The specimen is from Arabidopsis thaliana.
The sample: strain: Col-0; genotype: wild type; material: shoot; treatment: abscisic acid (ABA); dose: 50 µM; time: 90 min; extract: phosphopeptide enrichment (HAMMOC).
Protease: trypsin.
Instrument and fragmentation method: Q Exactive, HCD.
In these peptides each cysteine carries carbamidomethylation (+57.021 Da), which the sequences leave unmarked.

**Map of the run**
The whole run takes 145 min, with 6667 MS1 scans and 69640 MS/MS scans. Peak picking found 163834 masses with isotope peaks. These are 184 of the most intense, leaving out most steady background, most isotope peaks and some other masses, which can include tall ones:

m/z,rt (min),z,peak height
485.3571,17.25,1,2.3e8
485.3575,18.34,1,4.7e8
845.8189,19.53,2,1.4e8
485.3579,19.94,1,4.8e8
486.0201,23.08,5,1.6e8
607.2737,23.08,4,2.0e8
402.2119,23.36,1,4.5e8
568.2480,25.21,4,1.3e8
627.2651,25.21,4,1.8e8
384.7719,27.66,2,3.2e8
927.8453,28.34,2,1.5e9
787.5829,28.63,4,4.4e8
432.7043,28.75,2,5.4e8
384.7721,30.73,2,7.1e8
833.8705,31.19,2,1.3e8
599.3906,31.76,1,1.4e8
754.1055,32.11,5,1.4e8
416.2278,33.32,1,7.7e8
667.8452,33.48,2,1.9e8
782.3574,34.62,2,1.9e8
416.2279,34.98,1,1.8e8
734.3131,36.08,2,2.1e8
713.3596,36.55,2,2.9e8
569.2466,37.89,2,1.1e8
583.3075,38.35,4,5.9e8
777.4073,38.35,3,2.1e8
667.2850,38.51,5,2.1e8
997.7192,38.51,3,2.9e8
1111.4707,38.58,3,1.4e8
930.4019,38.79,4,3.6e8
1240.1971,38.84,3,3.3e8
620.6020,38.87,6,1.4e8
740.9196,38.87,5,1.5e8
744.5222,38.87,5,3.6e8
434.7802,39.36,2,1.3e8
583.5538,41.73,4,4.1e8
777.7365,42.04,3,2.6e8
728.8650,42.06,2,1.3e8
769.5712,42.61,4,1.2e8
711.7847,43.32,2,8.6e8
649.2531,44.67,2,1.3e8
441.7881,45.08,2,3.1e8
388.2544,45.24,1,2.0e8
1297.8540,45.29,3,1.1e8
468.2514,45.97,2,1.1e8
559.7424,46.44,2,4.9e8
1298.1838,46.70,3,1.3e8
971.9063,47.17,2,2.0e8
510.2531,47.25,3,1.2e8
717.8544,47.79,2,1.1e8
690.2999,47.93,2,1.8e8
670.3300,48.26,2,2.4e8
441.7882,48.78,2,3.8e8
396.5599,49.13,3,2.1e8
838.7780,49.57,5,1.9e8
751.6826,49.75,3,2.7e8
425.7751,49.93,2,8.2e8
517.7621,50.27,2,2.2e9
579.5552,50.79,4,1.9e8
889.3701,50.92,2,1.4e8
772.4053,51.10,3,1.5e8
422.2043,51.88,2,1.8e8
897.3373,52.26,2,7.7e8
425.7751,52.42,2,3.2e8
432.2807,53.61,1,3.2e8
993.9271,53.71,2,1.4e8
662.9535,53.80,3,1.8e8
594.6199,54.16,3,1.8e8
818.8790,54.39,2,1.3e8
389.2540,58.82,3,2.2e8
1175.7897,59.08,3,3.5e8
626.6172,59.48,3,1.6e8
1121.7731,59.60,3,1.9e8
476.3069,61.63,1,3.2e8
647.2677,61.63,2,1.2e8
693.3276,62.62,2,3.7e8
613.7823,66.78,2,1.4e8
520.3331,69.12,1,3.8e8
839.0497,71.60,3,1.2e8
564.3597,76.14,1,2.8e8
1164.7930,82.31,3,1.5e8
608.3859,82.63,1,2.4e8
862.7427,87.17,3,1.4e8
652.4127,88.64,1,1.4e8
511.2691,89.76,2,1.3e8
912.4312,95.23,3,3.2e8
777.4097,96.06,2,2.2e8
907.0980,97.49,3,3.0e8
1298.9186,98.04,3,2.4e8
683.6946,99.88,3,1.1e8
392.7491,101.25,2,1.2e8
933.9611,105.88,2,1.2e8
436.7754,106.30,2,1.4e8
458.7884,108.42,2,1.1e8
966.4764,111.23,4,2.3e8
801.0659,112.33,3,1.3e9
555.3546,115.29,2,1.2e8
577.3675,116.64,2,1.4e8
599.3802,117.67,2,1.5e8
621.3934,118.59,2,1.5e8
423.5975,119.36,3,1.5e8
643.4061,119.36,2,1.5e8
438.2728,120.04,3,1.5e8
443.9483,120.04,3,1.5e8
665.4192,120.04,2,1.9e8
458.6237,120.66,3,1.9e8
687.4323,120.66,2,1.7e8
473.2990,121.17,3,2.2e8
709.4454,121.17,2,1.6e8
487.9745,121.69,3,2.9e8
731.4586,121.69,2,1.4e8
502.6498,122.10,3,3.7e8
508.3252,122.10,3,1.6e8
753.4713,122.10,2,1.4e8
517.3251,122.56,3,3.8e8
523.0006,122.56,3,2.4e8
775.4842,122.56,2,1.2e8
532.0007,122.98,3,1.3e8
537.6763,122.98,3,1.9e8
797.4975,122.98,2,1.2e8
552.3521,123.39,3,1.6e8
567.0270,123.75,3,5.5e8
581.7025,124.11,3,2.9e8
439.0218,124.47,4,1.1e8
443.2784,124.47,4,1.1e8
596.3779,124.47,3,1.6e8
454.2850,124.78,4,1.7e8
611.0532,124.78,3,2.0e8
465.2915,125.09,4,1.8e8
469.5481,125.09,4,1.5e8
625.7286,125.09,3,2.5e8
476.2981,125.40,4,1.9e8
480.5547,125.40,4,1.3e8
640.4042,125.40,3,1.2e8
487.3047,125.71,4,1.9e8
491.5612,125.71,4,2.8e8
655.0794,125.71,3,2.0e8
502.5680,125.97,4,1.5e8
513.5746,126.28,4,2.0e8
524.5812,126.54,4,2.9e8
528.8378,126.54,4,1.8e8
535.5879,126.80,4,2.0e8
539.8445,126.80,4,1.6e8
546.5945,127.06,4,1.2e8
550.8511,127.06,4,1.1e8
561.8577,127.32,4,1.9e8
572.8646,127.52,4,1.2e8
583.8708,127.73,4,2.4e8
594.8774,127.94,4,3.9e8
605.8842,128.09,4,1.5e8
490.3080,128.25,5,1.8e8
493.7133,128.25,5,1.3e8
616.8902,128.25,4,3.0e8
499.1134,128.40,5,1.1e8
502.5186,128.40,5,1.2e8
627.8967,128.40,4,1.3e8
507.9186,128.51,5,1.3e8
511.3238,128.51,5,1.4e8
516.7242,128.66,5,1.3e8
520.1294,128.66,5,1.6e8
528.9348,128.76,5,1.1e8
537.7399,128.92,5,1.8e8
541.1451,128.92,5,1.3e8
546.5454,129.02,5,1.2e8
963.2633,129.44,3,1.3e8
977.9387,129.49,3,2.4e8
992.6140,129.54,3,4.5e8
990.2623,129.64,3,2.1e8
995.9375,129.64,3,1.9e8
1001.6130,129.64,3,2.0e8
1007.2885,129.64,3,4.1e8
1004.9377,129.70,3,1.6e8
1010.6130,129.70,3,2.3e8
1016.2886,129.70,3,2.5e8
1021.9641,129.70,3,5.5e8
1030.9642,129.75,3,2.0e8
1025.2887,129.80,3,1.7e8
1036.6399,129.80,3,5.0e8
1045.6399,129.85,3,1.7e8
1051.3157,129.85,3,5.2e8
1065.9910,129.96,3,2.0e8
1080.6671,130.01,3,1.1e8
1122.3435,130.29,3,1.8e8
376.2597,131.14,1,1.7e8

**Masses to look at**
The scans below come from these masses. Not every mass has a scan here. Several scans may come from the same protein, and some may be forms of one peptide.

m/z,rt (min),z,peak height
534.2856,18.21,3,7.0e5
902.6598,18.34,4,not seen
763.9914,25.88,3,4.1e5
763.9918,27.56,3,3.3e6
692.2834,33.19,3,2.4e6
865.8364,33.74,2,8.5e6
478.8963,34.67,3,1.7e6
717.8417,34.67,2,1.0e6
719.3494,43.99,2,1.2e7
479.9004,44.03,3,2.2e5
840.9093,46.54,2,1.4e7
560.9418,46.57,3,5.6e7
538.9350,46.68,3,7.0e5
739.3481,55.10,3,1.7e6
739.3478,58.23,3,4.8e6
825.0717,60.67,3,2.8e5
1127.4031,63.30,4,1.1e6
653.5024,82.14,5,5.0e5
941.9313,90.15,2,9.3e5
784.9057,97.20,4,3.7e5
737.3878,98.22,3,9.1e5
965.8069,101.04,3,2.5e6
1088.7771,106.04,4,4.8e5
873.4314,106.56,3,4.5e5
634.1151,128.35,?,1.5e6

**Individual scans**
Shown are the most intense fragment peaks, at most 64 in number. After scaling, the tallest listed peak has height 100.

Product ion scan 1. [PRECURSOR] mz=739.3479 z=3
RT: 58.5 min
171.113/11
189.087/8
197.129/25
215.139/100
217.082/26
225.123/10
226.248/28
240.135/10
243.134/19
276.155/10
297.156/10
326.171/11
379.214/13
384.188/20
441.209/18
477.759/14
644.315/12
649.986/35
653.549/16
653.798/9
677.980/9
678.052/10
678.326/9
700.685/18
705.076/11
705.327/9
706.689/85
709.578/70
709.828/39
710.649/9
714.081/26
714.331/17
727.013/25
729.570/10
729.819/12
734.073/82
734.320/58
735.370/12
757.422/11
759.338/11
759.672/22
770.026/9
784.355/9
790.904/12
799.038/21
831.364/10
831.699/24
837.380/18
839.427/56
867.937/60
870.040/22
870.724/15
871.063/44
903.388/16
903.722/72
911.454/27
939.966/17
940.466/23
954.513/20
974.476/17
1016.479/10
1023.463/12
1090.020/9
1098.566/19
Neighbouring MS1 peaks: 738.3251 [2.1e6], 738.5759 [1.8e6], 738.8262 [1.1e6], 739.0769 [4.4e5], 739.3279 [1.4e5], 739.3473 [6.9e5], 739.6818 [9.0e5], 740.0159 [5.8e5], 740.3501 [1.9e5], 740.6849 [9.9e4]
Suggested sequence: GLS[Phospho]GSGPPTFHGSPQQQQGLR
Probability: 0.90
Assigned peaks:
* 706.689 = precursor-H3PO4+++
* 867.937 = y16++
* 839.427 = y15++
* 911.454 = y17++
* 940.466 = y18++ isotope
* 954.513 = y8
* 384.188 = b5-H3PO4
* 1098.566 = y10
* 441.209 = b6-H3PO4
* 939.966 = y18++
* 974.476 = y19-H3PO4++
* 477.759 = y8++
* 1023.463 = y19++
* 790.904 = y14++
* 171.113 = b2
* 240.135 = b3-H3PO4
* 297.156 = b4-H3PO4

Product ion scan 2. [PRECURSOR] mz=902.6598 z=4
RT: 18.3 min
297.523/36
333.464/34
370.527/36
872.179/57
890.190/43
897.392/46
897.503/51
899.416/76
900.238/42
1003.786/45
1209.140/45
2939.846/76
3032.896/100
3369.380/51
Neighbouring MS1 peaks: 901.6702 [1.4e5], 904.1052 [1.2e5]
Suggested sequence: no peptide assigned

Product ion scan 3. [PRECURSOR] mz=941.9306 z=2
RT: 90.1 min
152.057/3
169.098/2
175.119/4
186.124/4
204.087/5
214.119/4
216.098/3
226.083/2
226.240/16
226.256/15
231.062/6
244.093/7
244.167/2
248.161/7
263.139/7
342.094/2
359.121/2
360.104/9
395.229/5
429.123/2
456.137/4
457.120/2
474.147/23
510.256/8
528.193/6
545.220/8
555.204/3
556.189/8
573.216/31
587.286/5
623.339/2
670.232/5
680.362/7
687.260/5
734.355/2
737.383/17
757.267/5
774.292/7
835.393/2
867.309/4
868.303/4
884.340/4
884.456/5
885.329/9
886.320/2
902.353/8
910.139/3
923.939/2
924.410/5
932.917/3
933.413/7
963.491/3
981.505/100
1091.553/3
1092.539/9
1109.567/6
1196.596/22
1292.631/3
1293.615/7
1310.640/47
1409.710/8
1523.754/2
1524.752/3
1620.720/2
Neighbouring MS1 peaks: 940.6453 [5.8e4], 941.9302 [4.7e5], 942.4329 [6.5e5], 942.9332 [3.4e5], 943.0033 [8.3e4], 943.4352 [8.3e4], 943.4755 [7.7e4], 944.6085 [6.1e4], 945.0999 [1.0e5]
Suggested sequence: none found

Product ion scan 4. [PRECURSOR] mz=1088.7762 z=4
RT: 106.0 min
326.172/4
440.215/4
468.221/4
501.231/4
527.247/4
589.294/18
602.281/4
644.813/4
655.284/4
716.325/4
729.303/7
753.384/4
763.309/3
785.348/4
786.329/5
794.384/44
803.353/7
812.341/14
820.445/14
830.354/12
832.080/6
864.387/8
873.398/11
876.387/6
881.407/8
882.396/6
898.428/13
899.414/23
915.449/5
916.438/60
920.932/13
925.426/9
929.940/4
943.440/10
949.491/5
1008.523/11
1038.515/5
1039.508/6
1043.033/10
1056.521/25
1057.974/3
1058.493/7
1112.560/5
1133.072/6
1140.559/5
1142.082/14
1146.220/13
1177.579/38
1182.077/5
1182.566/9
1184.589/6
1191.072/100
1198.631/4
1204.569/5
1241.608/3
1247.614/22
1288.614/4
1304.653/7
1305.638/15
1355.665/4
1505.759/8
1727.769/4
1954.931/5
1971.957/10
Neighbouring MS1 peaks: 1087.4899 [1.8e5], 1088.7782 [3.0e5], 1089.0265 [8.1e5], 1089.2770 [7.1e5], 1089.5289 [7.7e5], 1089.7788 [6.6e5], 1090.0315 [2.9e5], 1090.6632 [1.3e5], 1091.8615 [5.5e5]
Suggested sequence: DDPELFVPQAAYASVVAGNRLS[Phospho]LIT[Phospho]RPLNS[Phospho]HAQHLRR
Probability: 0.20
Not ruled out: DDPELFVPQAAYAS[Phospho]VVAGNRLSLIT[Phospho]RPLNS[Phospho]HAQHLRR 0.15
Assigned peaks (top candidate):
* 920.932 = y14-H2O++
* 873.398 = y13++
* 1971.957 = y15
* 864.387 = y13-H2O++
* 1204.569 = y18++
* 1954.931 = y15-NH3
* 929.940 = y14++
* 1727.769 = y13-H2O

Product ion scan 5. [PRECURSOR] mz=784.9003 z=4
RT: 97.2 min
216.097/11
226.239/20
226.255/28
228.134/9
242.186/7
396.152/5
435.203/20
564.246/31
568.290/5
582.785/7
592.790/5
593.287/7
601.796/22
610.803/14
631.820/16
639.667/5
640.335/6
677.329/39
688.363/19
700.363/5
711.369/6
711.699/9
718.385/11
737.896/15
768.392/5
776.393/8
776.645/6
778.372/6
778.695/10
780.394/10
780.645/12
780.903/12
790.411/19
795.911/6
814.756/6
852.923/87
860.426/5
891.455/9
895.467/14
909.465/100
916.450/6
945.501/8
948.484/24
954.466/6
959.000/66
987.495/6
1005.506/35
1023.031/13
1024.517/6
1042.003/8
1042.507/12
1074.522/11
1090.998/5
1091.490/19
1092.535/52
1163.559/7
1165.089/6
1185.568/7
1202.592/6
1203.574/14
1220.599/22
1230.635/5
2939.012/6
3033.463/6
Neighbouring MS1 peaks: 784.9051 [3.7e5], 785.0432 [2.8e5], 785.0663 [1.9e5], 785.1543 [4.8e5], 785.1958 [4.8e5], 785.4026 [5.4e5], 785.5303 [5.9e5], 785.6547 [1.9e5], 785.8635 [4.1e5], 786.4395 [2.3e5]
Suggested sequence: LKEGNPAGCHVVIVDDLVQSGGTLIECQK
Probability: 0.99
Assigned peaks:
* 909.465 = b17++
* 852.923 = b16++
* 959.000 = b18++
* 1092.535 = y10
* 677.329 = y5
* 1005.506 = y9
* 564.246 = y4
* 948.484 = y8
* 601.796 = y11-H2O++
* 1220.599 = y11
* 435.203 = y3
* 790.411 = y6
* 688.363 = b13++
* 631.820 = b12++
* 737.896 = b14++
* 1203.574 = y11-NH3
* 610.803 = y11++
* 1023.031 = b19++
* 780.645 = precursor-NH3++++
* 1074.522 = y10-H2O
* 216.097 = internal-QS
* 780.394 = precursor-H2O++++
* 891.455 = y7
* 711.699 = b20+++ isotope
* 228.134 = internal-VQ
* 1163.559 = b11
* 242.186 = b2
* 1165.089 = b23-H2O++
* 1202.592 = y11-H2O
* 711.369 = b20+++
* 1230.635 = b24++
* 639.667 = b18+++

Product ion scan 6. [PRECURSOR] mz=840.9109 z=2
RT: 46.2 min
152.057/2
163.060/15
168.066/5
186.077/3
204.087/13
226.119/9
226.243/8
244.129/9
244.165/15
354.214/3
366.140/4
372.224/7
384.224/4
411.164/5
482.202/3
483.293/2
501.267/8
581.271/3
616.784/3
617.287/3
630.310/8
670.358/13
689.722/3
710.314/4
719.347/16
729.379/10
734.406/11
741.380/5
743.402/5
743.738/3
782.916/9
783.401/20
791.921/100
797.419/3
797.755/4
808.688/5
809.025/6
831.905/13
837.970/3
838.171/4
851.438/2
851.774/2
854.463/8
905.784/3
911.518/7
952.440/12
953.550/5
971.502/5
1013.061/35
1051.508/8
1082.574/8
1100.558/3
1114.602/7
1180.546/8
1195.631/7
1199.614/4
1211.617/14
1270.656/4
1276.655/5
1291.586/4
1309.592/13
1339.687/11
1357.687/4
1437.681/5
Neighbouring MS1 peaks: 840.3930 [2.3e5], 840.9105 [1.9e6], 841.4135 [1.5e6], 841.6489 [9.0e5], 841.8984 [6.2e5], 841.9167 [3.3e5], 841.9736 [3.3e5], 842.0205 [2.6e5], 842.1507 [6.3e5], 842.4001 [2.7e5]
Suggested sequence: DKKEEVIEEVAS[Phospho]PK
Probability: 0.99
Assigned peaks:
* 791.921 = precursor-H3PO4++
* 783.401 = y13++
* 719.347 = y12++
* 244.165 = y2
* 1211.617 = y11-H3PO4
* 1309.592 = y11
* 831.905 = precursor-H2O++
* 670.358 = y12-H3PO4++
* 952.440 = y8
* 1339.687 = b12-H3PO4
* 734.406 = y13-H3PO4++
* 729.379 = b6
* 226.119 = b2-H2O
* 244.129 = b2
* 1082.574 = y10-H3PO4
* 501.267 = b4
* 1051.508 = y9
* 1180.546 = y10
* 854.463 = y8-H3PO4
* 630.310 = b5
* 372.224 = b3
* 1437.681 = y12
* 411.164 = y3
* 741.380 = y7-H3PO4
* 971.502 = b8
* 1291.586 = y11-H2O
* 710.314 = y6
* 384.224 = y4-H3PO4
* 1270.656 = b11
* 1199.614 = b10
* 581.271 = y5
* 482.202 = y4
* 1100.558 = b9
* 354.214 = b3-H2O
* 483.293 = y5-H3PO4

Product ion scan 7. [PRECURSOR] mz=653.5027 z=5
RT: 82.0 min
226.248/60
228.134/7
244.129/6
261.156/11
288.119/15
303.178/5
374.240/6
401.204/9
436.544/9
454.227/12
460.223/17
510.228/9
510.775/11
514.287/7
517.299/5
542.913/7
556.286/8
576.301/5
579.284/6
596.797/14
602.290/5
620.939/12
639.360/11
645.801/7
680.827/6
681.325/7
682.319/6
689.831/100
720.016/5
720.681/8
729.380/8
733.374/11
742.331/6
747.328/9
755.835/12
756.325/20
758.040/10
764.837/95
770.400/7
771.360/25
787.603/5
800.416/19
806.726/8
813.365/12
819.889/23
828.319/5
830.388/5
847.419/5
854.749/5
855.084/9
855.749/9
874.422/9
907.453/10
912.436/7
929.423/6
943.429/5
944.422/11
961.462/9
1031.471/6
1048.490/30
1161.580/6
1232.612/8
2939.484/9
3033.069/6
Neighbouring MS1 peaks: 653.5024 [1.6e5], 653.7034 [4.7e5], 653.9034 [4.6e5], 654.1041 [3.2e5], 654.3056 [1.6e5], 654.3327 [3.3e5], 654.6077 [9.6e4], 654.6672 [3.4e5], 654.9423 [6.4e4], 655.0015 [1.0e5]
Suggested sequence: unidentified
Part of the spectrum fits: TDALLSQALSNNSELEQK, charge 3, m/z 654.33; its peaks: b3 288.119, b4 401.204, b5 514.287, y4 517.299, b7 729.380, y6 733.374, b8 800.416, y7 847.419, y8 961.462, y9 1048.490, y10 1161.580, y11 1232.612

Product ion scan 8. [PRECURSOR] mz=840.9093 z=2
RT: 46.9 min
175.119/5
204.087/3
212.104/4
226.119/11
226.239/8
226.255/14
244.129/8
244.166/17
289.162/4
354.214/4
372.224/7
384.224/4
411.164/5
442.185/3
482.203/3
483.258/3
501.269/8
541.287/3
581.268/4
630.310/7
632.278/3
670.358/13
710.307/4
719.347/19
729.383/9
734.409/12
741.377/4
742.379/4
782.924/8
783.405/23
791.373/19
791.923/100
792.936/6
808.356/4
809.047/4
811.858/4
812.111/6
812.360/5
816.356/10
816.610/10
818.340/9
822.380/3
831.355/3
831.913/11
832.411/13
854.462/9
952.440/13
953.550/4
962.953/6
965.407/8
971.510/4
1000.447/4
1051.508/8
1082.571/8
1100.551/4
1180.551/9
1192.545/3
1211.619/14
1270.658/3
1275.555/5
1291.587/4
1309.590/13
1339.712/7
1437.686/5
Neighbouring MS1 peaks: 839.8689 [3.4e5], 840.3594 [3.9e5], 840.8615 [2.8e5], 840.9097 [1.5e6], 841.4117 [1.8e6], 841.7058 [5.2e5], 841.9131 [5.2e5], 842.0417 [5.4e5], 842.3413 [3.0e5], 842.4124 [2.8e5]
The same precursor as scan 6. Shared peaks include that scan's y6, y8, y9, y10, y11, y12, y12++ and y13++.
Suggested sequence: DKKEEVIEEVAS[Phospho]PK
Probability: 0.99
Assigned peaks:
* 791.923 = precursor-H3PO4++
* 783.405 = y13++
* 719.347 = y12++
* 244.166 = y2
* 1211.619 = y11-H3PO4
* 952.440 = y8
* 670.358 = y12-H3PO4++
* 1309.590 = y11
* 832.411 = precursor-H2O++ isotope
* 734.409 = y13-H3PO4++
* 226.119 = b2-H2O
* 831.913 = precursor-H2O++
* 729.383 = b6
* 1180.551 = y10
* 854.462 = y8-H3PO4
* 1051.508 = y9
* 244.129 = b2
* 501.269 = b4
* 1082.571 = y10-H3PO4
* 630.310 = b5
* 1339.712 = y12-H3PO4
* 372.224 = b3
* 1437.686 = y12
* 411.164 = y3
* 384.224 = y4-H3PO4
* 710.307 = y6
* 1100.551 = b9
* 741.377 = y7-H3PO4
* 581.268 = y5
* 1291.587 = y11-H2O
* 354.214 = b3-H2O
* 971.510 = b8
* 1270.658 = b11
* 483.258 = b4-H2O
* 482.203 = y4

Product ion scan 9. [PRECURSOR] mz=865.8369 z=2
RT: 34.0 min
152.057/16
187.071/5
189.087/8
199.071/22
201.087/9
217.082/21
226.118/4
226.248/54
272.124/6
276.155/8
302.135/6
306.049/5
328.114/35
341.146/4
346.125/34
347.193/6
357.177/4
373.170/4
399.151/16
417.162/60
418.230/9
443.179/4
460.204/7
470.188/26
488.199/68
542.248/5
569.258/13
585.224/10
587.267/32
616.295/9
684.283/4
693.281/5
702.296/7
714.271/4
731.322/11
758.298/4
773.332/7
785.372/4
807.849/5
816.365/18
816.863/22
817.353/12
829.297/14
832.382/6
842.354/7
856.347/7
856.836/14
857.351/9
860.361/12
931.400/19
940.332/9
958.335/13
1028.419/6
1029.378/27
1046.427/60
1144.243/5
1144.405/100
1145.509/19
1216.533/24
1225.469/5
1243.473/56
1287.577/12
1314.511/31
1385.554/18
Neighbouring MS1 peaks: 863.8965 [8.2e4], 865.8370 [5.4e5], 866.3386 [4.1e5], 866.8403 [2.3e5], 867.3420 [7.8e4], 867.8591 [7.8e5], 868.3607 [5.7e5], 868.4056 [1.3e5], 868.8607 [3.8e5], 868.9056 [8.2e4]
Suggested sequence: DTEAAVDAEDES[Phospho]AAEK
Probability: 0.99
Assigned peaks:
* 1144.405 = y10
* 488.199 = b5
* 417.162 = b4
* 1046.427 = y10-H3PO4
* 1243.473 = y11
* 328.114 = b3-H2O
* 346.125 = b3
* 587.267 = b6
* 1314.511 = y12
* 1029.378 = y9
* 470.188 = b5-H2O
* 1216.533 = y12-H3PO4
* 199.071 = b2-H2O
* 217.082 = b2
* 931.400 = y9-H3PO4
* 1385.554 = y13
* 399.151 = b4-H2O
* 829.297 = y7
* 856.836 = precursor-H2O++
* 569.258 = b6-H2O
* 958.335 = y8
* 860.361 = y8-H3PO4
* 1287.577 = y13-H3PO4
* 731.322 = y7-H3PO4
* 585.224 = y5
* 616.295 = y6-H3PO4
* 201.087 = internal-EA
* 940.332 = y8-H2O
* 418.230 = y4
* 276.155 = y2
* 189.087 = a2
* 702.296 = b7
* 460.204 = a5
* 773.332 = b8
* 347.193 = y3
* 302.135 = internal-TEA
* 272.124 = internal-EAA
* 187.071 = internal-DA
* 693.281 = y13++
* 1225.469 = y11-H2O
* 357.177 = internal-AAVD
* 684.283 = b7-H2O
* 714.271 = y6
* 373.170 = internal-TEAA

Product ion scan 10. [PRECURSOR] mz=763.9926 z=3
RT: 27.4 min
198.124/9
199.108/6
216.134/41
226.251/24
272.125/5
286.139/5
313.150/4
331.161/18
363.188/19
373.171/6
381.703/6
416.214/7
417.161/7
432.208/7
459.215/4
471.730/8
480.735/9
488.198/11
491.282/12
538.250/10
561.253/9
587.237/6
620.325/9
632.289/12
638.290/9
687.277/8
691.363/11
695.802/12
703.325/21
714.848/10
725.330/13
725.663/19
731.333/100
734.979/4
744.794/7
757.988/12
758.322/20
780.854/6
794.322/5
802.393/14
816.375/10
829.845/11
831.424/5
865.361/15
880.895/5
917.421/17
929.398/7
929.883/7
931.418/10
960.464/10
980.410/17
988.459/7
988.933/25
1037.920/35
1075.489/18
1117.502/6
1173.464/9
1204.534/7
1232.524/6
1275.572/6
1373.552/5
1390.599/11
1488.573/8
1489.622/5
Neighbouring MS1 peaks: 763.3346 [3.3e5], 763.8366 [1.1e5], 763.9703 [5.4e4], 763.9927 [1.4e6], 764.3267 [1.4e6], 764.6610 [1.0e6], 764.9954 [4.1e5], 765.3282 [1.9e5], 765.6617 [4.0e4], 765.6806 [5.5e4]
Suggested sequence: SKDTEAAVDAEDES[Phospho]AAEKSEK
Probability: 0.99
Assigned peaks:
* 731.333 = precursor-H3PO4+++
* 216.134 = b2
* 1037.920 = y19++
* 988.933 = y19-H3PO4++
* 703.325 = b7
* 758.322 = precursor-NH3+++
* 363.188 = y3
* 1075.489 = y10-H3PO4
* 331.161 = b3
* 917.421 = b9
* 980.410 = y18++
* 865.361 = y16++
* 802.393 = b8
* 757.988 = precursor-H2O+++
* 695.802 = y13-H3PO4++
* 491.282 = y4
* 632.289 = b6
* 829.845 = y15++
* 691.363 = y6
* 1390.599 = y13-H3PO4
* 816.375 = y16-H3PO4++
* 931.418 = y18-H3PO4++
* 538.250 = y10-H3PO4++
* 960.464 = y9-H3PO4
* 480.735 = y9-H3PO4++
* 561.253 = b5
* 638.290 = y12-H3PO4++
* 198.124 = b2-H2O
* 1173.464 = y10
* 620.325 = y5
* 1488.573 = y13
* 687.277 = y12++
* 988.459 = b10
* 1204.534 = y11-H3PO4
* 417.161 = internal-DTEA
* 744.794 = y13++
* 929.398 = y8
* 432.208 = b4
* 929.883 = y17++
* 416.214 = y8-H3PO4++
* 199.108 = b2-NH3
* 1232.524 = b12
* 780.854 = y15-H3PO4++
* 373.171 = internal-TEAA
* 587.237 = y10++
* 1275.572 = y12-H3PO4
* 1117.502 = b11
* 381.703 = y7++
* 880.895 = y17-H3PO4++
* 794.322 = y14++
* 831.424 = y8-H3PO4
* 272.125 = b5-H2O++
* 1373.552 = y12
* 286.139 = internal-AVD
* 734.979 = y20+++
* 459.215 = b9++
* 313.150 = b3-H2O

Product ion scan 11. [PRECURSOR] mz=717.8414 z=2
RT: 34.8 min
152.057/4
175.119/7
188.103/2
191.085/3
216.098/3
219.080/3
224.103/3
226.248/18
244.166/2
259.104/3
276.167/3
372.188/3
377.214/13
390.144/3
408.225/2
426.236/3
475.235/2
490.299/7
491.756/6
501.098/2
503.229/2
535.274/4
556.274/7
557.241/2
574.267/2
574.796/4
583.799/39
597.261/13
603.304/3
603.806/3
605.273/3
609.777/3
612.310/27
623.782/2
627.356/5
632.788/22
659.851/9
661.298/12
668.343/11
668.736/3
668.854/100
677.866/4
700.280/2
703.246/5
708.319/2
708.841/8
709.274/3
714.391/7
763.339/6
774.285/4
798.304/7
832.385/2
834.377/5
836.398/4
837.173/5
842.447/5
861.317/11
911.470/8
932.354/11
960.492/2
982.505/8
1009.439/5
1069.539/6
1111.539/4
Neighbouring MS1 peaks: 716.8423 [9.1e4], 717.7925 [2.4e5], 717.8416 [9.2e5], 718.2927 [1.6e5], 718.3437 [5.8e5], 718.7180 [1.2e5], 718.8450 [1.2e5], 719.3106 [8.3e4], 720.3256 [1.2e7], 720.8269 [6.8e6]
Suggested sequence: LGPSAS[Phospho]QSHITTR
Probability: 0.99
Assigned peaks:
* 668.854 = precursor-H3PO4++
* 583.799 = y11-H3PO4++
* 612.310 = y12-H3PO4++
* 632.788 = y11++
* 377.214 = y3
* 661.298 = y12++
* 911.470 = y8-H3PO4
* 708.841 = precursor-H2O++
* 982.505 = y9-H3PO4
* 175.119 = y1
* 490.299 = y4
* 714.391 = y6
* 1069.539 = y10-H3PO4
* 491.756 = y9-H3PO4++
* 842.447 = y7
* 1009.439 = y8
* 627.356 = y5
* 535.274 = y10-H3PO4++
* 426.236 = b5
* 276.167 = y2
* 216.098 = internal-QS
* 960.492 = b10-H3PO4
* 188.103 = internal-QS-CO
* 623.782 = y11-H2O++
* 408.225 = b5-H2O

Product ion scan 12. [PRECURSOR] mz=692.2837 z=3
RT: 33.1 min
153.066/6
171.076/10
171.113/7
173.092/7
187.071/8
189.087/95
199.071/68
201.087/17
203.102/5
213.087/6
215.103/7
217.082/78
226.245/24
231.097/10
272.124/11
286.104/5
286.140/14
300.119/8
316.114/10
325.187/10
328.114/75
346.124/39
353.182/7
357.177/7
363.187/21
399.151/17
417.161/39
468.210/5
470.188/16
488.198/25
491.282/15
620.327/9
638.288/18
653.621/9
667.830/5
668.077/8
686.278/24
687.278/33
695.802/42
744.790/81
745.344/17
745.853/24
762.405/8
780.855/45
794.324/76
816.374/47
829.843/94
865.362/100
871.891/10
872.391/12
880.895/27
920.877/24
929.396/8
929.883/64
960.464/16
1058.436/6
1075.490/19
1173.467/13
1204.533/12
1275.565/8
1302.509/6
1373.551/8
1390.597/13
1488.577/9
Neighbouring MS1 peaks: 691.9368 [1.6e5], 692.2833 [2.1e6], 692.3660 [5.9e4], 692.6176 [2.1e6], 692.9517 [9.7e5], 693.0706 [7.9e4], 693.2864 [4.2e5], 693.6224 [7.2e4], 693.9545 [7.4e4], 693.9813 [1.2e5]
Against scan 10, the neutral mass is about 215.13 Da lighter. Shared peaks include scan 10's y12, y12++, y13, y13++, y14++, y15++, y16++ and y17++. Shifted by that mass: that scan's b4 to 217.082 (b2 here), b5 to 346.124 (b3 here), b6 to 417.161 (b4 here), b7 to 488.198 (b5 here).
Suggested sequence: DTEAAVDAEDES[Phospho]AAEKSEK
Probability: 0.99
Assigned peaks:
* 865.362 = y16++
* 189.087 = a2
* 829.843 = y15++
* 744.790 = y13++
* 217.082 = b2
* 794.324 = y14++
* 328.114 = b3-H2O
* 199.071 = b2-H2O
* 929.883 = y17++
* 816.374 = y16-H3PO4++
* 780.855 = y15-H3PO4++
* 695.802 = y13-H3PO4++
* 346.124 = b3
* 417.161 = b4
* 687.278 = y12++
* 880.895 = y17-H3PO4++
* 488.198 = b5
* 920.877 = y17-H2O++
* 686.278 = precursor-H2O+++
* 363.187 = y3
* 1075.490 = y10-H3PO4
* 638.288 = y12-H3PO4++
* 201.087 = internal-EA
* 399.151 = b4-H2O
* 960.464 = y9-H3PO4
* 470.188 = b5-H2O
* 491.282 = y4
* 286.140 = internal-AVD
* 1173.467 = y10
* 1390.597 = y13-H3PO4
* 1204.533 = y11-H3PO4
* 272.124 = internal-EAA
* 231.097 = internal-TE
* 316.114 = internal-DAE
* 620.327 = y5
* 1488.577 = y13
* 762.405 = y7
* 929.396 = y8
* 187.071 = internal-DA
* 1373.551 = y12
* 1275.565 = y12-H3PO4
* 173.092 = y3-H2O++
* 215.103 = internal-VD
* 357.177 = internal-AAVD
* 171.113 = internal-AV
* 213.087 = internal-TE-H2O
* 1302.509 = y11
* 1058.436 = y9
* 203.102 = internal-TE-CO

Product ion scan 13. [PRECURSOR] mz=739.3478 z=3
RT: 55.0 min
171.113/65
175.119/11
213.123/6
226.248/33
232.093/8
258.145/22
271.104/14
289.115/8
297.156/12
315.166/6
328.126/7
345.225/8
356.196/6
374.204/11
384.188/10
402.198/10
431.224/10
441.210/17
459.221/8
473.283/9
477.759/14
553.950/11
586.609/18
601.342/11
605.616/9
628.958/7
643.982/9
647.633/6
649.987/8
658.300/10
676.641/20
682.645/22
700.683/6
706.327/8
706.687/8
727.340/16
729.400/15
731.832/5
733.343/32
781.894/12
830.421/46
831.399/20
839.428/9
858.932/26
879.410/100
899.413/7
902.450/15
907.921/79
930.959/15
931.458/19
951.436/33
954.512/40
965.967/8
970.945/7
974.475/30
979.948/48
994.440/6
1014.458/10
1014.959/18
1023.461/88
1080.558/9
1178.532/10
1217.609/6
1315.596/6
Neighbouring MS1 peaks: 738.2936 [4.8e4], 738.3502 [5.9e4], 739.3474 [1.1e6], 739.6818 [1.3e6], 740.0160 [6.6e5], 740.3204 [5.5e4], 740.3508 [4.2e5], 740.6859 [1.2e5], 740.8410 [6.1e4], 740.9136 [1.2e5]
Same precursor as scan 1, but 3 min earlier. A modification may sit on another residue here, which would move the fragments between the two sites. Shared peaks include scan 1's b2, y8, y8++ and y19++.
Suggested sequence: GLSGSGPPTFHGS[Phospho]PQQQQGLR
Probability: 0.99
Assigned peaks:
* 879.410 = y15++
* 1023.461 = y19++
* 907.921 = y16++
* 171.113 = b2
* 979.948 = y18++
* 830.421 = y15-H3PO4++
* 954.512 = y8
* 951.436 = y17++
* 733.343 = precursor-H2O+++
* 974.475 = y19-H3PO4++
* 858.932 = y16-H3PO4++
* 682.645 = y19+++
* 258.145 = b3
* 931.458 = y18-H3PO4++ isotope
* 1014.959 = y19-NH3++
* 441.210 = b6-H2O
* 930.959 = y18-H3PO4++
* 902.450 = y17-H3PO4++
* 729.400 = y6
* 477.759 = y8++
* 781.894 = y14-H3PO4++
* 297.156 = b4-H2O
* 175.119 = y1
* 601.342 = y5
* 374.204 = a5
* 1014.458 = y19-H2O++
* 1178.532 = y10
* 402.198 = b5
* 658.300 = y11++
* 384.188 = b5-H2O
* 431.224 = a6
* 473.283 = y4
* 1080.558 = y10-H3PO4
* 459.221 = b6
* 345.225 = y3
* 289.115 = internal-SGSG
* 706.687 = precursor-H3PO4+++
* 232.093 = internal-SGS
* 970.945 = y18-H2O++
* 899.413 = y16-NH3++
* 1315.596 = y11
* 315.166 = b4
* 1217.609 = y11-H3PO4
* 731.832 = y12++

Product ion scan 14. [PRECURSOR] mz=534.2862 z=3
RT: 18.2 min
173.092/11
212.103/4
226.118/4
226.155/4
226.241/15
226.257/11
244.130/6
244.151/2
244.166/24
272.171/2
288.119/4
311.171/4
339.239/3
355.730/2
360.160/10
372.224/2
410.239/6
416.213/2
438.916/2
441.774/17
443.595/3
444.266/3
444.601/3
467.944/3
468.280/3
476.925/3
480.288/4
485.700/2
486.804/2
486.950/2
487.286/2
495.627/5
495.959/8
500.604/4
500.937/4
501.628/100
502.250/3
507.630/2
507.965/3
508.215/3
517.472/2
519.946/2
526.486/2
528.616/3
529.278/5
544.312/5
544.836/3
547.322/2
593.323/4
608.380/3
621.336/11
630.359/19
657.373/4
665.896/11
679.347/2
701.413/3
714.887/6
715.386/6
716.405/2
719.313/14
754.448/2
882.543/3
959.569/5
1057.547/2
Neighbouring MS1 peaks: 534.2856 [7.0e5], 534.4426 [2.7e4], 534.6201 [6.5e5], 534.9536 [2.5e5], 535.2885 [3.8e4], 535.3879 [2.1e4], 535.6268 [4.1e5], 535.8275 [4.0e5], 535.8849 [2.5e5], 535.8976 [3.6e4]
Suggested sequence: TADKKPLKPNPS[Phospho]PK
Probability: 0.99
Assigned peaks:
* 501.628 = precursor-H3PO4+++
* 244.166 = y2
* 630.359 = b12-H3PO4++
* 441.774 = b8++
* 719.313 = y6
* 621.336 = y6-H3PO4
* 173.092 = b2
* 665.896 = y12-H3PO4++
* 360.160 = y6++
* 244.130 = internal-DK
* 410.239 = y4-H3PO4
* 715.386 = y12++ isotope
* 714.887 = y12++
* 529.278 = y9++
* 959.569 = y9-H3PO4
* 544.312 = b5
* 288.119 = b3
* 500.937 = y13+++ isotope
* 311.171 = y6-H3PO4++
* 480.288 = y9-H3PO4++
* 212.103 = internal-PN
* 500.604 = y13+++
* 226.155 = y2-H2O
* 593.323 = y10++
* 657.373 = y11++
* 608.380 = y11-H3PO4++
* 476.925 = y12+++
* 882.543 = b8
* 701.413 = y13-H3PO4++
* 508.215 = y4
* 339.239 = internal-KPL
* 528.616 = precursor-NH3+++
* 547.322 = b10++
* 679.347 = b12++
* 416.213 = b4
* 754.448 = b7
* 1057.547 = y9
* 372.224 = internal-DKK

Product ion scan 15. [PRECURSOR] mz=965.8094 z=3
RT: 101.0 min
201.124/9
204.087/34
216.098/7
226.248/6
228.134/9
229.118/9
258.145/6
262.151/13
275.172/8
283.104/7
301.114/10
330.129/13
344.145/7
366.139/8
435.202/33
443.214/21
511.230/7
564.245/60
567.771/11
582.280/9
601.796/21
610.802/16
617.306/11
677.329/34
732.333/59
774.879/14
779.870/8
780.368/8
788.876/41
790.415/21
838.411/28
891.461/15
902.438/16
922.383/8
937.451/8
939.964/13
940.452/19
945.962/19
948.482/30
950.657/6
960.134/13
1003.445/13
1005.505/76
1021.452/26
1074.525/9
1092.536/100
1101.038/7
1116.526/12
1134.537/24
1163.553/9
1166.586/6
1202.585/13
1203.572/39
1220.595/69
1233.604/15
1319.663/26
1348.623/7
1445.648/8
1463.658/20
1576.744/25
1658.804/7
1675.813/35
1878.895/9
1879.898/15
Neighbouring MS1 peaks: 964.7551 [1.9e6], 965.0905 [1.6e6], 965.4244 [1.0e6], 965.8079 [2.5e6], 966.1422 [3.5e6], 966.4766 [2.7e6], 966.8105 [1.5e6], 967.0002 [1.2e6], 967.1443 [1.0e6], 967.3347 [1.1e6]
Relative to scan 5, the neutral mass is about 241.17 Da lighter. Shared peaks include scan 5's y5, y6, y7, y8, y9, y10, y11 and y11++. Moved by the same mass, divided by the ion's charge: scan 5's b11 to 922.383 (b9 here), b12++ to 511.230 (b10++ here), b13++ to 567.771 (b11++ here), b14++ to 617.306 (b12++ here), b16++ to 732.333 (b14++ here).
Suggested sequence: EGNPAGCHVVIVDDLVQSGGTLIECQK
Probability: 0.99
Assigned peaks:
* 1092.536 = y10
* 1005.505 = y9
* 1220.595 = y11
* 564.245 = y4
* 732.333 = b14++
* 788.876 = b15++
* 1203.572 = y11-NH3
* 1675.813 = b16
* 677.329 = y5
* 435.202 = y3
* 948.482 = y8
* 838.411 = b16++
* 1319.663 = y12
* 1021.452 = b10
* 1576.744 = b15
* 1134.537 = b11
* 601.796 = y11-H2O++
* 790.415 = y6
* 443.214 = internal-IVDD
* 1463.658 = b14
* 945.962 = b18++
* 902.438 = b17++
* 610.802 = y11++
* 891.461 = y7
* 1233.604 = b12
* 1003.445 = b10-H2O
* 330.129 = internal-VDD
* 1202.585 = y11-H2O
* 960.134 = precursor-NH3+++
* 1116.526 = b11-H2O
* 567.771 = b11++
* 617.306 = b12++
* 301.114 = b3
* 1074.525 = y10-H2O
* 229.118 = internal-DL
* 201.124 = internal-DL-CO
* 228.134 = internal-VQ
* 780.368 = b15-NH3++
* 922.383 = b9
* 779.870 = b15-H2O++
* 275.172 = y2
* 937.451 = b18-NH3++
* 1445.648 = b14-H2O
* 511.230 = b10++
* 216.098 = internal-QS
* 344.145 = internal-DDL
* 1348.623 = b13
* 1101.038 = b22-H2O++
* 283.104 = b3-H2O
* 258.145 = y2-NH3
* 1166.586 = b23++

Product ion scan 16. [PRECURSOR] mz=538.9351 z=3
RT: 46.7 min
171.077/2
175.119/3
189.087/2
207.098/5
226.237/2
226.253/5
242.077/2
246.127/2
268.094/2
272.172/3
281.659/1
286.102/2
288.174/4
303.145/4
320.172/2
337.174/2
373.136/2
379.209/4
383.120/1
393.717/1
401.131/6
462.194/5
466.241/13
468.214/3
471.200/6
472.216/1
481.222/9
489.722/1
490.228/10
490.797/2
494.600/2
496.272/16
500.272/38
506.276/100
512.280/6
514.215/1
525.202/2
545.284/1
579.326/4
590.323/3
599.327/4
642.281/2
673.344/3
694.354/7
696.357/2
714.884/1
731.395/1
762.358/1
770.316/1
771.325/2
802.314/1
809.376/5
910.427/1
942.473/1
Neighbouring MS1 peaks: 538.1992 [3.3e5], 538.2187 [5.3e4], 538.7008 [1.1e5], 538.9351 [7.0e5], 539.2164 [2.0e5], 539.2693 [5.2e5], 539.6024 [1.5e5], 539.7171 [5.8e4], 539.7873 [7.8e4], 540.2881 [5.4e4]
Suggested sequence: YRPQQLSS[Phospho]FRPR
Probability: 0.50
Not ruled out: YRPQQLS[Phospho]SFRPR 0.35
Assigned peaks (top candidate):
* 506.276 = precursor-H3PO4+++
* 288.174 = y4++
* 599.327 = y10-H3PO4++
* 303.145 = b2-NH3
* 175.119 = y1
* 673.344 = b5
* 272.172 = y2
* 320.172 = b2
* 337.174 = b5++
* 545.284 = b4
* 393.717 = b6++
* 731.395 = y6-H3PO4

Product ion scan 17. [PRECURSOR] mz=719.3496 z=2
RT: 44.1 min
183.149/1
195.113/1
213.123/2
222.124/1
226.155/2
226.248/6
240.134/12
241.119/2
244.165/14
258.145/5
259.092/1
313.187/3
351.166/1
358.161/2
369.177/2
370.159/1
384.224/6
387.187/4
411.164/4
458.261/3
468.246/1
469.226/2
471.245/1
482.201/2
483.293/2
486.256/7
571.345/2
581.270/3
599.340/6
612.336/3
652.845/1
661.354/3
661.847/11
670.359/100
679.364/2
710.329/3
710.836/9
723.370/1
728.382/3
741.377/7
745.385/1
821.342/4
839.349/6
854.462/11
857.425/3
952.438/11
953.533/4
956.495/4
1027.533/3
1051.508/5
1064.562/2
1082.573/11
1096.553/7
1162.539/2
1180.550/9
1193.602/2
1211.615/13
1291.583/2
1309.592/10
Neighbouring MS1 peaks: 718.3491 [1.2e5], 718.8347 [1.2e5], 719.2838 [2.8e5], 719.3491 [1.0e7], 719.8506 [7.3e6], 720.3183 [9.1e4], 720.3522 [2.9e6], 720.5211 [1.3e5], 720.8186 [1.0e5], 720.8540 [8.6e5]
Against scan 8, the neutral mass is about 243.12 Da lighter. Shared peaks include that scan's y2, y3, y4, y5, y8, y9, y10 and y11. Moved by the same mass: that scan's b4 to 258.145 (b2 here), b5 to 387.187 (b3 here), b6 to 486.256 (b4 here), b8 to 728.382 (b6 here), b9 to 857.425 (b7 here).
Suggested sequence: KEEVIEEVAS[Phospho]PK
Probability: 0.99
Assigned peaks:
* 670.359 = precursor-H3PO4++
* 244.165 = y2
* 1211.615 = y11-H3PO4
* 240.134 = b2-H2O
* 952.438 = y8
* 854.462 = y8-H3PO4
* 1082.573 = y10-H3PO4
* 1309.592 = y11
* 1180.550 = y10
* 710.836 = precursor-NH3++
* 741.377 = y7-H3PO4
* 1096.553 = b10-H3PO4
* 486.256 = b4
* 384.224 = y4-H3PO4
* 599.340 = b5
* 839.349 = y7
* 1051.508 = y9
* 258.145 = b2
* 953.533 = y9-H3PO4
* 387.187 = b3
* 411.164 = y3
* 956.495 = b8
* 821.342 = y7-H2O
* 857.425 = b7
* 458.261 = a4
* 581.270 = y5
* 1027.533 = b9
* 612.336 = y6-H3PO4
* 728.382 = b6
* 313.187 = y3-H3PO4
* 483.293 = y5-H3PO4
* 482.201 = y4
* 369.177 = b3-H2O
* 571.345 = a5
* 1291.583 = b11
* 241.119 = b2-NH3
* 1162.539 = y10-H2O
* 226.155 = y2-H2O
* 1193.602 = b11-H3PO4
* 358.161 = internal-EEV
* 469.226 = b4-NH3
* 259.092 = internal-EE
* 370.159 = b3-NH3
* 468.246 = b4-H2O
* 471.245 = internal-EEVI

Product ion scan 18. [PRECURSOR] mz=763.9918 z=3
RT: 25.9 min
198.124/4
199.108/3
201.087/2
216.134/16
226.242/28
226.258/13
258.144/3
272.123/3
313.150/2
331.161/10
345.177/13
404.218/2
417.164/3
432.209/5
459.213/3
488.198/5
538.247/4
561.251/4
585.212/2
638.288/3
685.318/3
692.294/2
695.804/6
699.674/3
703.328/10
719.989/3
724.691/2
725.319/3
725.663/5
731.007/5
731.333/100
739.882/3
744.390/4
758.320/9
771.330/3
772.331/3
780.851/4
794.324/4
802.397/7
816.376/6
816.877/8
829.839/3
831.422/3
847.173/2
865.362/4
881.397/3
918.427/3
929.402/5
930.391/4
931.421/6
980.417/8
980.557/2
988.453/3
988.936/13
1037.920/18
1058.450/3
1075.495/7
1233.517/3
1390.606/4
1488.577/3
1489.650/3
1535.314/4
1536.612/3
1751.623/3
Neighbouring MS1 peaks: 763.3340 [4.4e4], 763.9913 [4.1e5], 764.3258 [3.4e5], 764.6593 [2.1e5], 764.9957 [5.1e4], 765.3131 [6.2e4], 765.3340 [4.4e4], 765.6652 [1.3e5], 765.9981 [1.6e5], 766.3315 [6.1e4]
The same precursor as scan 10, but 2 min earlier. A modification may sit on another residue here, which would move the fragments between the two sites. Shared peaks include that scan's b10, y8, y13, y14++, y15++, y16++, y18++ and y19++.
Suggested sequence: SKDTEAAVDAEDESAAEKS[Phospho]EK
Probability: 0.99
Assigned peaks:
* 731.333 = precursor-H3PO4+++
* 1037.920 = y19++
* 216.134 = b2
* 345.177 = y3-H3PO4
* 988.936 = y19-H3PO4++
* 703.328 = b7
* 331.161 = b3
* 758.320 = precursor-NH3+++
* 980.417 = y18++
* 816.877 = y16-H3PO4++ isotope
* 1075.495 = y10-H3PO4
* 802.397 = b8
* 931.421 = y18-H3PO4++
* 695.804 = y13-H3PO4++
* 816.376 = y16-H3PO4++
* 432.209 = b4
* 929.402 = y8
* 865.362 = y16++
* 780.851 = y15-H3PO4++
* 1390.606 = y13-H3PO4
* 561.251 = b5
* 538.247 = y10-H3PO4++
* 744.390 = y7-H3PO4
* 794.324 = y14++
* 198.124 = b2-H2O
* 829.839 = y15++
* 1058.450 = y9
* 988.453 = b10
* 1488.577 = y13
* 272.123 = b5-H2O++
* 199.108 = b2-NH3
* 417.164 = internal-DTEA
* 771.330 = y6
* 685.318 = b7-H2O
* 638.288 = y12-H3PO4++
* 831.422 = y8-H3PO4
* 1489.650 = y14-H3PO4
* 459.213 = b9++
* 258.144 = y2-H2O
* 201.087 = internal-EA
* 313.150 = b3-H2O

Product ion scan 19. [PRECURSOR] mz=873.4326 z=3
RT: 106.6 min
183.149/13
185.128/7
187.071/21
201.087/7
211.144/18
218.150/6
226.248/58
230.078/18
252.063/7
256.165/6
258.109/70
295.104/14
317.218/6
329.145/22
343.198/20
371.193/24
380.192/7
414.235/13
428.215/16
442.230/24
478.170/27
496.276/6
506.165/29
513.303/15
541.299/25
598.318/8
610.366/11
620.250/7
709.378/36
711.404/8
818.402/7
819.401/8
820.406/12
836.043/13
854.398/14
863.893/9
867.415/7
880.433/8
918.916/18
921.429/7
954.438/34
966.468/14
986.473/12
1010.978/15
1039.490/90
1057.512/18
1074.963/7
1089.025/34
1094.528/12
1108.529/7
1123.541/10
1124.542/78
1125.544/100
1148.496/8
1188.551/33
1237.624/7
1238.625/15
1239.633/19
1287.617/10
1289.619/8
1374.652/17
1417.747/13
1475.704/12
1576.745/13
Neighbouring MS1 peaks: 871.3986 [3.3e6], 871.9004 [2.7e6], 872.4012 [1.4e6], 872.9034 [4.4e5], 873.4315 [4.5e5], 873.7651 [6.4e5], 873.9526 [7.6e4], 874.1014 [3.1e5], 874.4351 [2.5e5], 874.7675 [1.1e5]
Suggested sequence: GEAIAVGIAEMTTSVMATCDHGVVAK
Probability: 0.90
Assigned peaks:
* 1039.490 = y20++
* 1124.542 = y22++
* 258.109 = b3
* 1089.025 = y21++
* 954.438 = y18++
* 1188.551 = y11
* 541.299 = b6
* 371.193 = b4
* 442.230 = b5
* 187.071 = b2
* 343.198 = a4
* 1057.512 = y10
* 918.916 = y17++
* 1374.652 = y13
* 513.303 = a6
* 1010.978 = y19++
* 854.398 = y16++
* 414.235 = a5
* 1576.745 = y15
* 986.473 = y9
* 1475.704 = y14
* 610.366 = y6
* 1287.617 = y12
* 598.318 = b7
* 711.404 = b8
* 201.087 = internal-EA
* 185.128 = internal-AI
* 867.415 = precursor-H2O+++
* 218.150 = y2
* 256.165 = internal-AIA
* 317.218 = y3

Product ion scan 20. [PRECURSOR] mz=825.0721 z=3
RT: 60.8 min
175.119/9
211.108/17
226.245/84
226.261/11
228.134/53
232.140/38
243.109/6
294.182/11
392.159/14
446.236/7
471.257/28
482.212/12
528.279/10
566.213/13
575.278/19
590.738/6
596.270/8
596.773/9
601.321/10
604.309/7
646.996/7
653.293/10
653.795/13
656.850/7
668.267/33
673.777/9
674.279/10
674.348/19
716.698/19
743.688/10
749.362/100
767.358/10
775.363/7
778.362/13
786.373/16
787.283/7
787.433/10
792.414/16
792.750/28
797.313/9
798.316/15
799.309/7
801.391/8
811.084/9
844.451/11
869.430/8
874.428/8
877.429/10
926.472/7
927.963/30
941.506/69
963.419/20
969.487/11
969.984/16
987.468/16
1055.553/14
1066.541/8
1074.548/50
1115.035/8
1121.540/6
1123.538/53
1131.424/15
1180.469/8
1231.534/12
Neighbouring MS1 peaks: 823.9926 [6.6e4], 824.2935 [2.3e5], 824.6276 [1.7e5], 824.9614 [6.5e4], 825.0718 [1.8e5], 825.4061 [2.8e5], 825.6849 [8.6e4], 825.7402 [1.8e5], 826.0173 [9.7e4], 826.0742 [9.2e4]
Suggested sequence: VQPLT[Phospho]PSKDDEKNPGLVEVDGR
Probability: 0.95
Assigned peaks:
* 749.362 = y20+++
* 941.506 = y9
* 1123.538 = y20++
* 228.134 = b2
* 1074.548 = y20-H3PO4++
* 232.140 = y2
* 927.963 = y17++
* 792.750 = precursor-H3PO4+++ isotope
* 471.257 = y9++
* 575.278 = y5
* 674.348 = y6
* 211.108 = b2-NH3
* 969.984 = y18-H3PO4++ isotope
* 792.414 = precursor-H3PO4+++
* 392.159 = internal-PLT[Phospho]
* 1055.553 = y10
* 844.451 = y8
* 969.487 = y18-H3PO4++
* 528.279 = y10++
* 787.433 = y7
* 175.119 = y1
* 1115.035 = y20-NH3++
* 656.850 = y12++
* 446.236 = y4
* 1121.540 = b20++

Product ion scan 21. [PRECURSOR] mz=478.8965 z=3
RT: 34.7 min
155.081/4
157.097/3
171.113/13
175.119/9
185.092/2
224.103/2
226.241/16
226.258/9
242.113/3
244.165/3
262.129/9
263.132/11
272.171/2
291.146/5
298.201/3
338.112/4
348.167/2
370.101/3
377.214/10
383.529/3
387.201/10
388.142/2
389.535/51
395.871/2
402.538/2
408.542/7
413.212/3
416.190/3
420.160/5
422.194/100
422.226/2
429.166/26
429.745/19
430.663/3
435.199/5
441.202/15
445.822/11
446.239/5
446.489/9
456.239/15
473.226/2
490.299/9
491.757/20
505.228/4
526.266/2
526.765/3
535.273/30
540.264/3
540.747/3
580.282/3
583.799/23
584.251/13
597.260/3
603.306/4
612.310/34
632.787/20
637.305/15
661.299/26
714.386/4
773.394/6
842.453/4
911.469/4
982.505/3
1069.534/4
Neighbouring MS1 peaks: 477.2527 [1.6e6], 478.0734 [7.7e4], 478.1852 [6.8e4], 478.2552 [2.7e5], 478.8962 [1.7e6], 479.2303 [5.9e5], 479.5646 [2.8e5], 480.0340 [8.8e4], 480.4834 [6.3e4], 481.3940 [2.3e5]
Same neutral mass as scan 11, at another charge and at about the same time. Recurring here: that scan's y1, y3, y4, y6, y7, y11++ and y12++.
Suggested sequence: LGPSAS[Phospho]QSHITTR
Probability: 0.98
Assigned peaks:
* 422.194 = y11+++
* 612.310 = y12-H3PO4++
* 535.273 = y10-H3PO4++
* 661.299 = y12++
* 583.799 = y11-H3PO4++
* 491.757 = y9-H3PO4++
* 632.787 = y11++
* 456.239 = y8-H3PO4++
* 441.202 = y12+++
* 171.113 = b2
* 377.214 = y3
* 175.119 = y1
* 490.299 = y4
* 446.239 = precursor-H3PO4+++
* 714.386 = y6
* 505.228 = y8++
* 842.453 = y7
* 1069.534 = y10-H3PO4
* 911.469 = y8-H3PO4
* 413.212 = y7-NH3++
* 982.505 = y9-H3PO4
* 242.113 = internal-GPS
* 540.747 = y9++
* 224.103 = internal-GPS-H2O

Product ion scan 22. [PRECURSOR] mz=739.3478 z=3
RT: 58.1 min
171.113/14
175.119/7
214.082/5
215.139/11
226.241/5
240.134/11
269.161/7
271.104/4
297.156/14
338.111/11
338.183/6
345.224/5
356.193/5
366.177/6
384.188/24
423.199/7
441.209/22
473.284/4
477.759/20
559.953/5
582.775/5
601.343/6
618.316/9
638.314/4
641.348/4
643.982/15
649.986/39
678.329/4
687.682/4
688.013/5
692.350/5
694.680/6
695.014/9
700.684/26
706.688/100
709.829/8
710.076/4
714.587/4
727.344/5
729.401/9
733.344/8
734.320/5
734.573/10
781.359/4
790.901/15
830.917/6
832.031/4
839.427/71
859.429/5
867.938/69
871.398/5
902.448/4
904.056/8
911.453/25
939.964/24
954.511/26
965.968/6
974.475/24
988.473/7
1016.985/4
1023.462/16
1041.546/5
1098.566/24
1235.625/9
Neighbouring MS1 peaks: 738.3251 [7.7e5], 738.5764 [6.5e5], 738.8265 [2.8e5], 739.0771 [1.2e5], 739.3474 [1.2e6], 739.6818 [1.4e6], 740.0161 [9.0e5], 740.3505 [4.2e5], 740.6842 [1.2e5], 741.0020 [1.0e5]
The same precursor as scan 13, but 3 min later. A modification may sit on another residue here, which would move the fragments between the two sites. Shared peaks include scan 13's y1, y3, y4, y5, y6, y8, y8++ and y19++.
Suggested sequence: GLS[Phospho]GSGPPTFHGSPQQQQGLR
Probability: 0.99
Assigned peaks:
* 706.688 = precursor-H3PO4+++
* 839.427 = y15++
* 867.938 = y16++
* 954.511 = y8
* 911.453 = y17++
* 974.475 = y19-H3PO4++
* 1098.566 = y10
* 939.964 = y18++
* 384.188 = b5-H3PO4
* 441.209 = b6-H3PO4
* 477.759 = y8++
* 1023.462 = y19++
* 790.901 = y14++
* 171.113 = b2
* 297.156 = b4-H3PO4
* 338.111 = b3
* 240.134 = b3-H3PO4
* 1235.625 = y11
* 618.316 = y11++
* 729.401 = y6
* 733.344 = precursor-H2O+++
* 175.119 = y1
* 830.917 = y15-NH3++
* 601.343 = y5
* 1041.546 = y9
* 859.429 = y16-NH3++
* 345.224 = y3
* 582.775 = b13-H3PO4++
* 473.284 = y4
* 902.448 = y17-H2O++

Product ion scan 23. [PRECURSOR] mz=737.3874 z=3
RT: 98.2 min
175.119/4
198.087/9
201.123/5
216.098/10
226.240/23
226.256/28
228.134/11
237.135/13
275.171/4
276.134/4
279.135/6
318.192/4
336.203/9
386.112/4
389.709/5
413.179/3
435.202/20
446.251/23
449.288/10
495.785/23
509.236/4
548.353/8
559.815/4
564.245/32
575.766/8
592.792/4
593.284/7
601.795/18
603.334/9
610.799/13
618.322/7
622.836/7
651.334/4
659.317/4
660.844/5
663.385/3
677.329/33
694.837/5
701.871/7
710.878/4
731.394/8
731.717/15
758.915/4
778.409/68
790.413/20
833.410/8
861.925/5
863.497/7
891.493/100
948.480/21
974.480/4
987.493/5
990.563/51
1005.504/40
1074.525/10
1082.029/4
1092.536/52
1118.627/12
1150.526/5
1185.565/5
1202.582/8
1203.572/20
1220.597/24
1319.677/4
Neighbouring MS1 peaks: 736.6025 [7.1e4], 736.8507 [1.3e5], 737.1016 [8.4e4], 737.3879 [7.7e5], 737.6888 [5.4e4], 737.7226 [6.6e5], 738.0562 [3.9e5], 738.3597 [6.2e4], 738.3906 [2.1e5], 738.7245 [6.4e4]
Against scan 15, the neutral mass is about 685.27 Da lighter. The peaks in common include scan 15's y4, y5, y6, y8, y9, y10, y11 and y11++. Shifted by that mass, divided by the ion's charge: that scan's b14 to 778.409 (b7 here), b14++ to 389.709 (b7++ here), b15 to 891.493 (b8 here), b15++ to 446.251 (b8++ here), b16 to 990.563 (b9 here).
Suggested sequence: HVVIVDDLVQSGGTLIECQK
Probability: 0.99
Assigned peaks:
* 891.493 = b8
* 778.409 = b7
* 1092.536 = y10
* 990.563 = b9
* 1005.504 = y9
* 677.329 = y5
* 564.245 = y4
* 1220.597 = y11
* 446.251 = b8++
* 495.785 = b9++
* 948.480 = y8
* 435.202 = y3
* 790.413 = y6
* 1203.572 = y11-NH3
* 601.795 = y11-H2O++
* 731.717 = precursor-NH3+++
* 610.799 = y11++
* 237.135 = b2
* 1118.627 = b10
* 228.134 = internal-VQ
* 1074.525 = y10-H2O
* 449.288 = b4
* 216.098 = internal-QS
* 336.203 = b3
* 198.087 = internal-QS-H2O
* 603.334 = b11++
* 1202.582 = y11-H2O
* 548.353 = b5
* 622.836 = b12-H2O++
* 863.497 = a8
* 701.871 = b14-H2O++
* 987.493 = y9-H2O
* 389.709 = b7++
* 275.171 = y2
* 318.192 = b3-H2O
* 710.878 = b14++
* 659.317 = y5-H2O
* 559.815 = b10++
* 663.385 = b6

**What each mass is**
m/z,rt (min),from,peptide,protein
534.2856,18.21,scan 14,TADKKPLKPNPS[Phospho]PK,XS domain-containing protein (A0A654F9M3)
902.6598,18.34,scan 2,no label,-
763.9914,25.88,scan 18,SKDTEAAVDAEDESAAEKS[Phospho]EK,CBF5
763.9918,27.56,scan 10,SKDTEAAVDAEDES[Phospho]AAEKSEK,CBF5
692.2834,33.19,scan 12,DTEAAVDAEDES[Phospho]AAEKSEK,CBF5
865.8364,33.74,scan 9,DTEAAVDAEDES[Phospho]AAEK,CBF5
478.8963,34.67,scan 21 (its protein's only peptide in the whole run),LGPSAS[Phospho]QSHITTR,PIX13 (rests on one peptide)
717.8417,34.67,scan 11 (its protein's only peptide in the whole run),LGPSAS[Phospho]QSHITTR,PIX13 (rests on one peptide)
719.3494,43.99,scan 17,KEEVIEEVAS[Phospho]PK,CBF5
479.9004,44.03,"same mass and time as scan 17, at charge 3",KEEVIEEVAS[Phospho]PK,CBF5
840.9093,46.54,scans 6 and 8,DKKEEVIEEVAS[Phospho]PK,CBF5
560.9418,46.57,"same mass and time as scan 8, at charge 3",DKKEEVIEEVAS[Phospho]PK,CBF5
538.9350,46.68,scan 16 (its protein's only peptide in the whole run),YRPQQLSS[Phospho]FRPR (site uncertain),PIX13 (rests on one peptide)
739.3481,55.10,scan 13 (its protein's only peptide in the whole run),GLSGSGPPTFHGS[Phospho]PQQQQGLR,AHL9 (rests on one peptide)
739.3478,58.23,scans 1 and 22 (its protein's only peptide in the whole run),GLS[Phospho]GSGPPTFHGSPQQQQGLR,AHL9 (rests on one peptide)
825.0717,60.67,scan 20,VQPLT[Phospho]PSKDDEKNPGLVEVDGR,XS domain-containing protein (A0A654F9M3)
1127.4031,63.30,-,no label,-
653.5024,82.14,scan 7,no label,-
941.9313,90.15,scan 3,no label,-
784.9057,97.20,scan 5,LKEGNPAGCHVVIVDDLVQSGGTLIECQK,PRS4
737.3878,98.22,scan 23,HVVIVDDLVQSGGTLIECQK,PRS4 (or a close relative)
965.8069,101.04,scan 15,EGNPAGCHVVIVDDLVQSGGTLIECQK,PRS4
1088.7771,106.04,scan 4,DDPELFVPQAAYASVVAGNRLS[Phospho]LIT[Phospho]RPLNS[Phospho]HAQHLRR (only a guess),"Reverse transcriptase domain-containing protein (A0A178U620), if the peptide is right"
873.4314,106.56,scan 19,GEAIAVGIAEMTTSVMATCDHGVVAK,CBF5
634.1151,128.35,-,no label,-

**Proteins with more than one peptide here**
- Scans 5, 15 and 23: 3 peptides of Ribose-phosphate pyrophosphokinase 4 (PRS4, Q680A5). These scans cover residues 234-262 of its 337 residues. 1 of the peptides could also come from a close relative.
- Scans 6, 8, 9, 10, 12, 17, 18 and 19: 6 peptides of H/ACA ribonucleoprotein complex subunit 4 (CBF5, Q9LD90). These scans cover residues 331-356, 504-517 and 526-546 of its 565 residues.
- Scans 11, 16 and 21: 2 peptides of Probable serine/threonine-protein kinase PIX13 (PIX13, Q9SII6). These scans cover residues 244-256 and 396-407 of its 414 residues.
- Scans 14 and 20: 2 peptides of XS domain-containing protein (AN1_LOCUS13693, A0A654F9M3). These scans cover residues 66-79 and 449-470 of its 511 residues.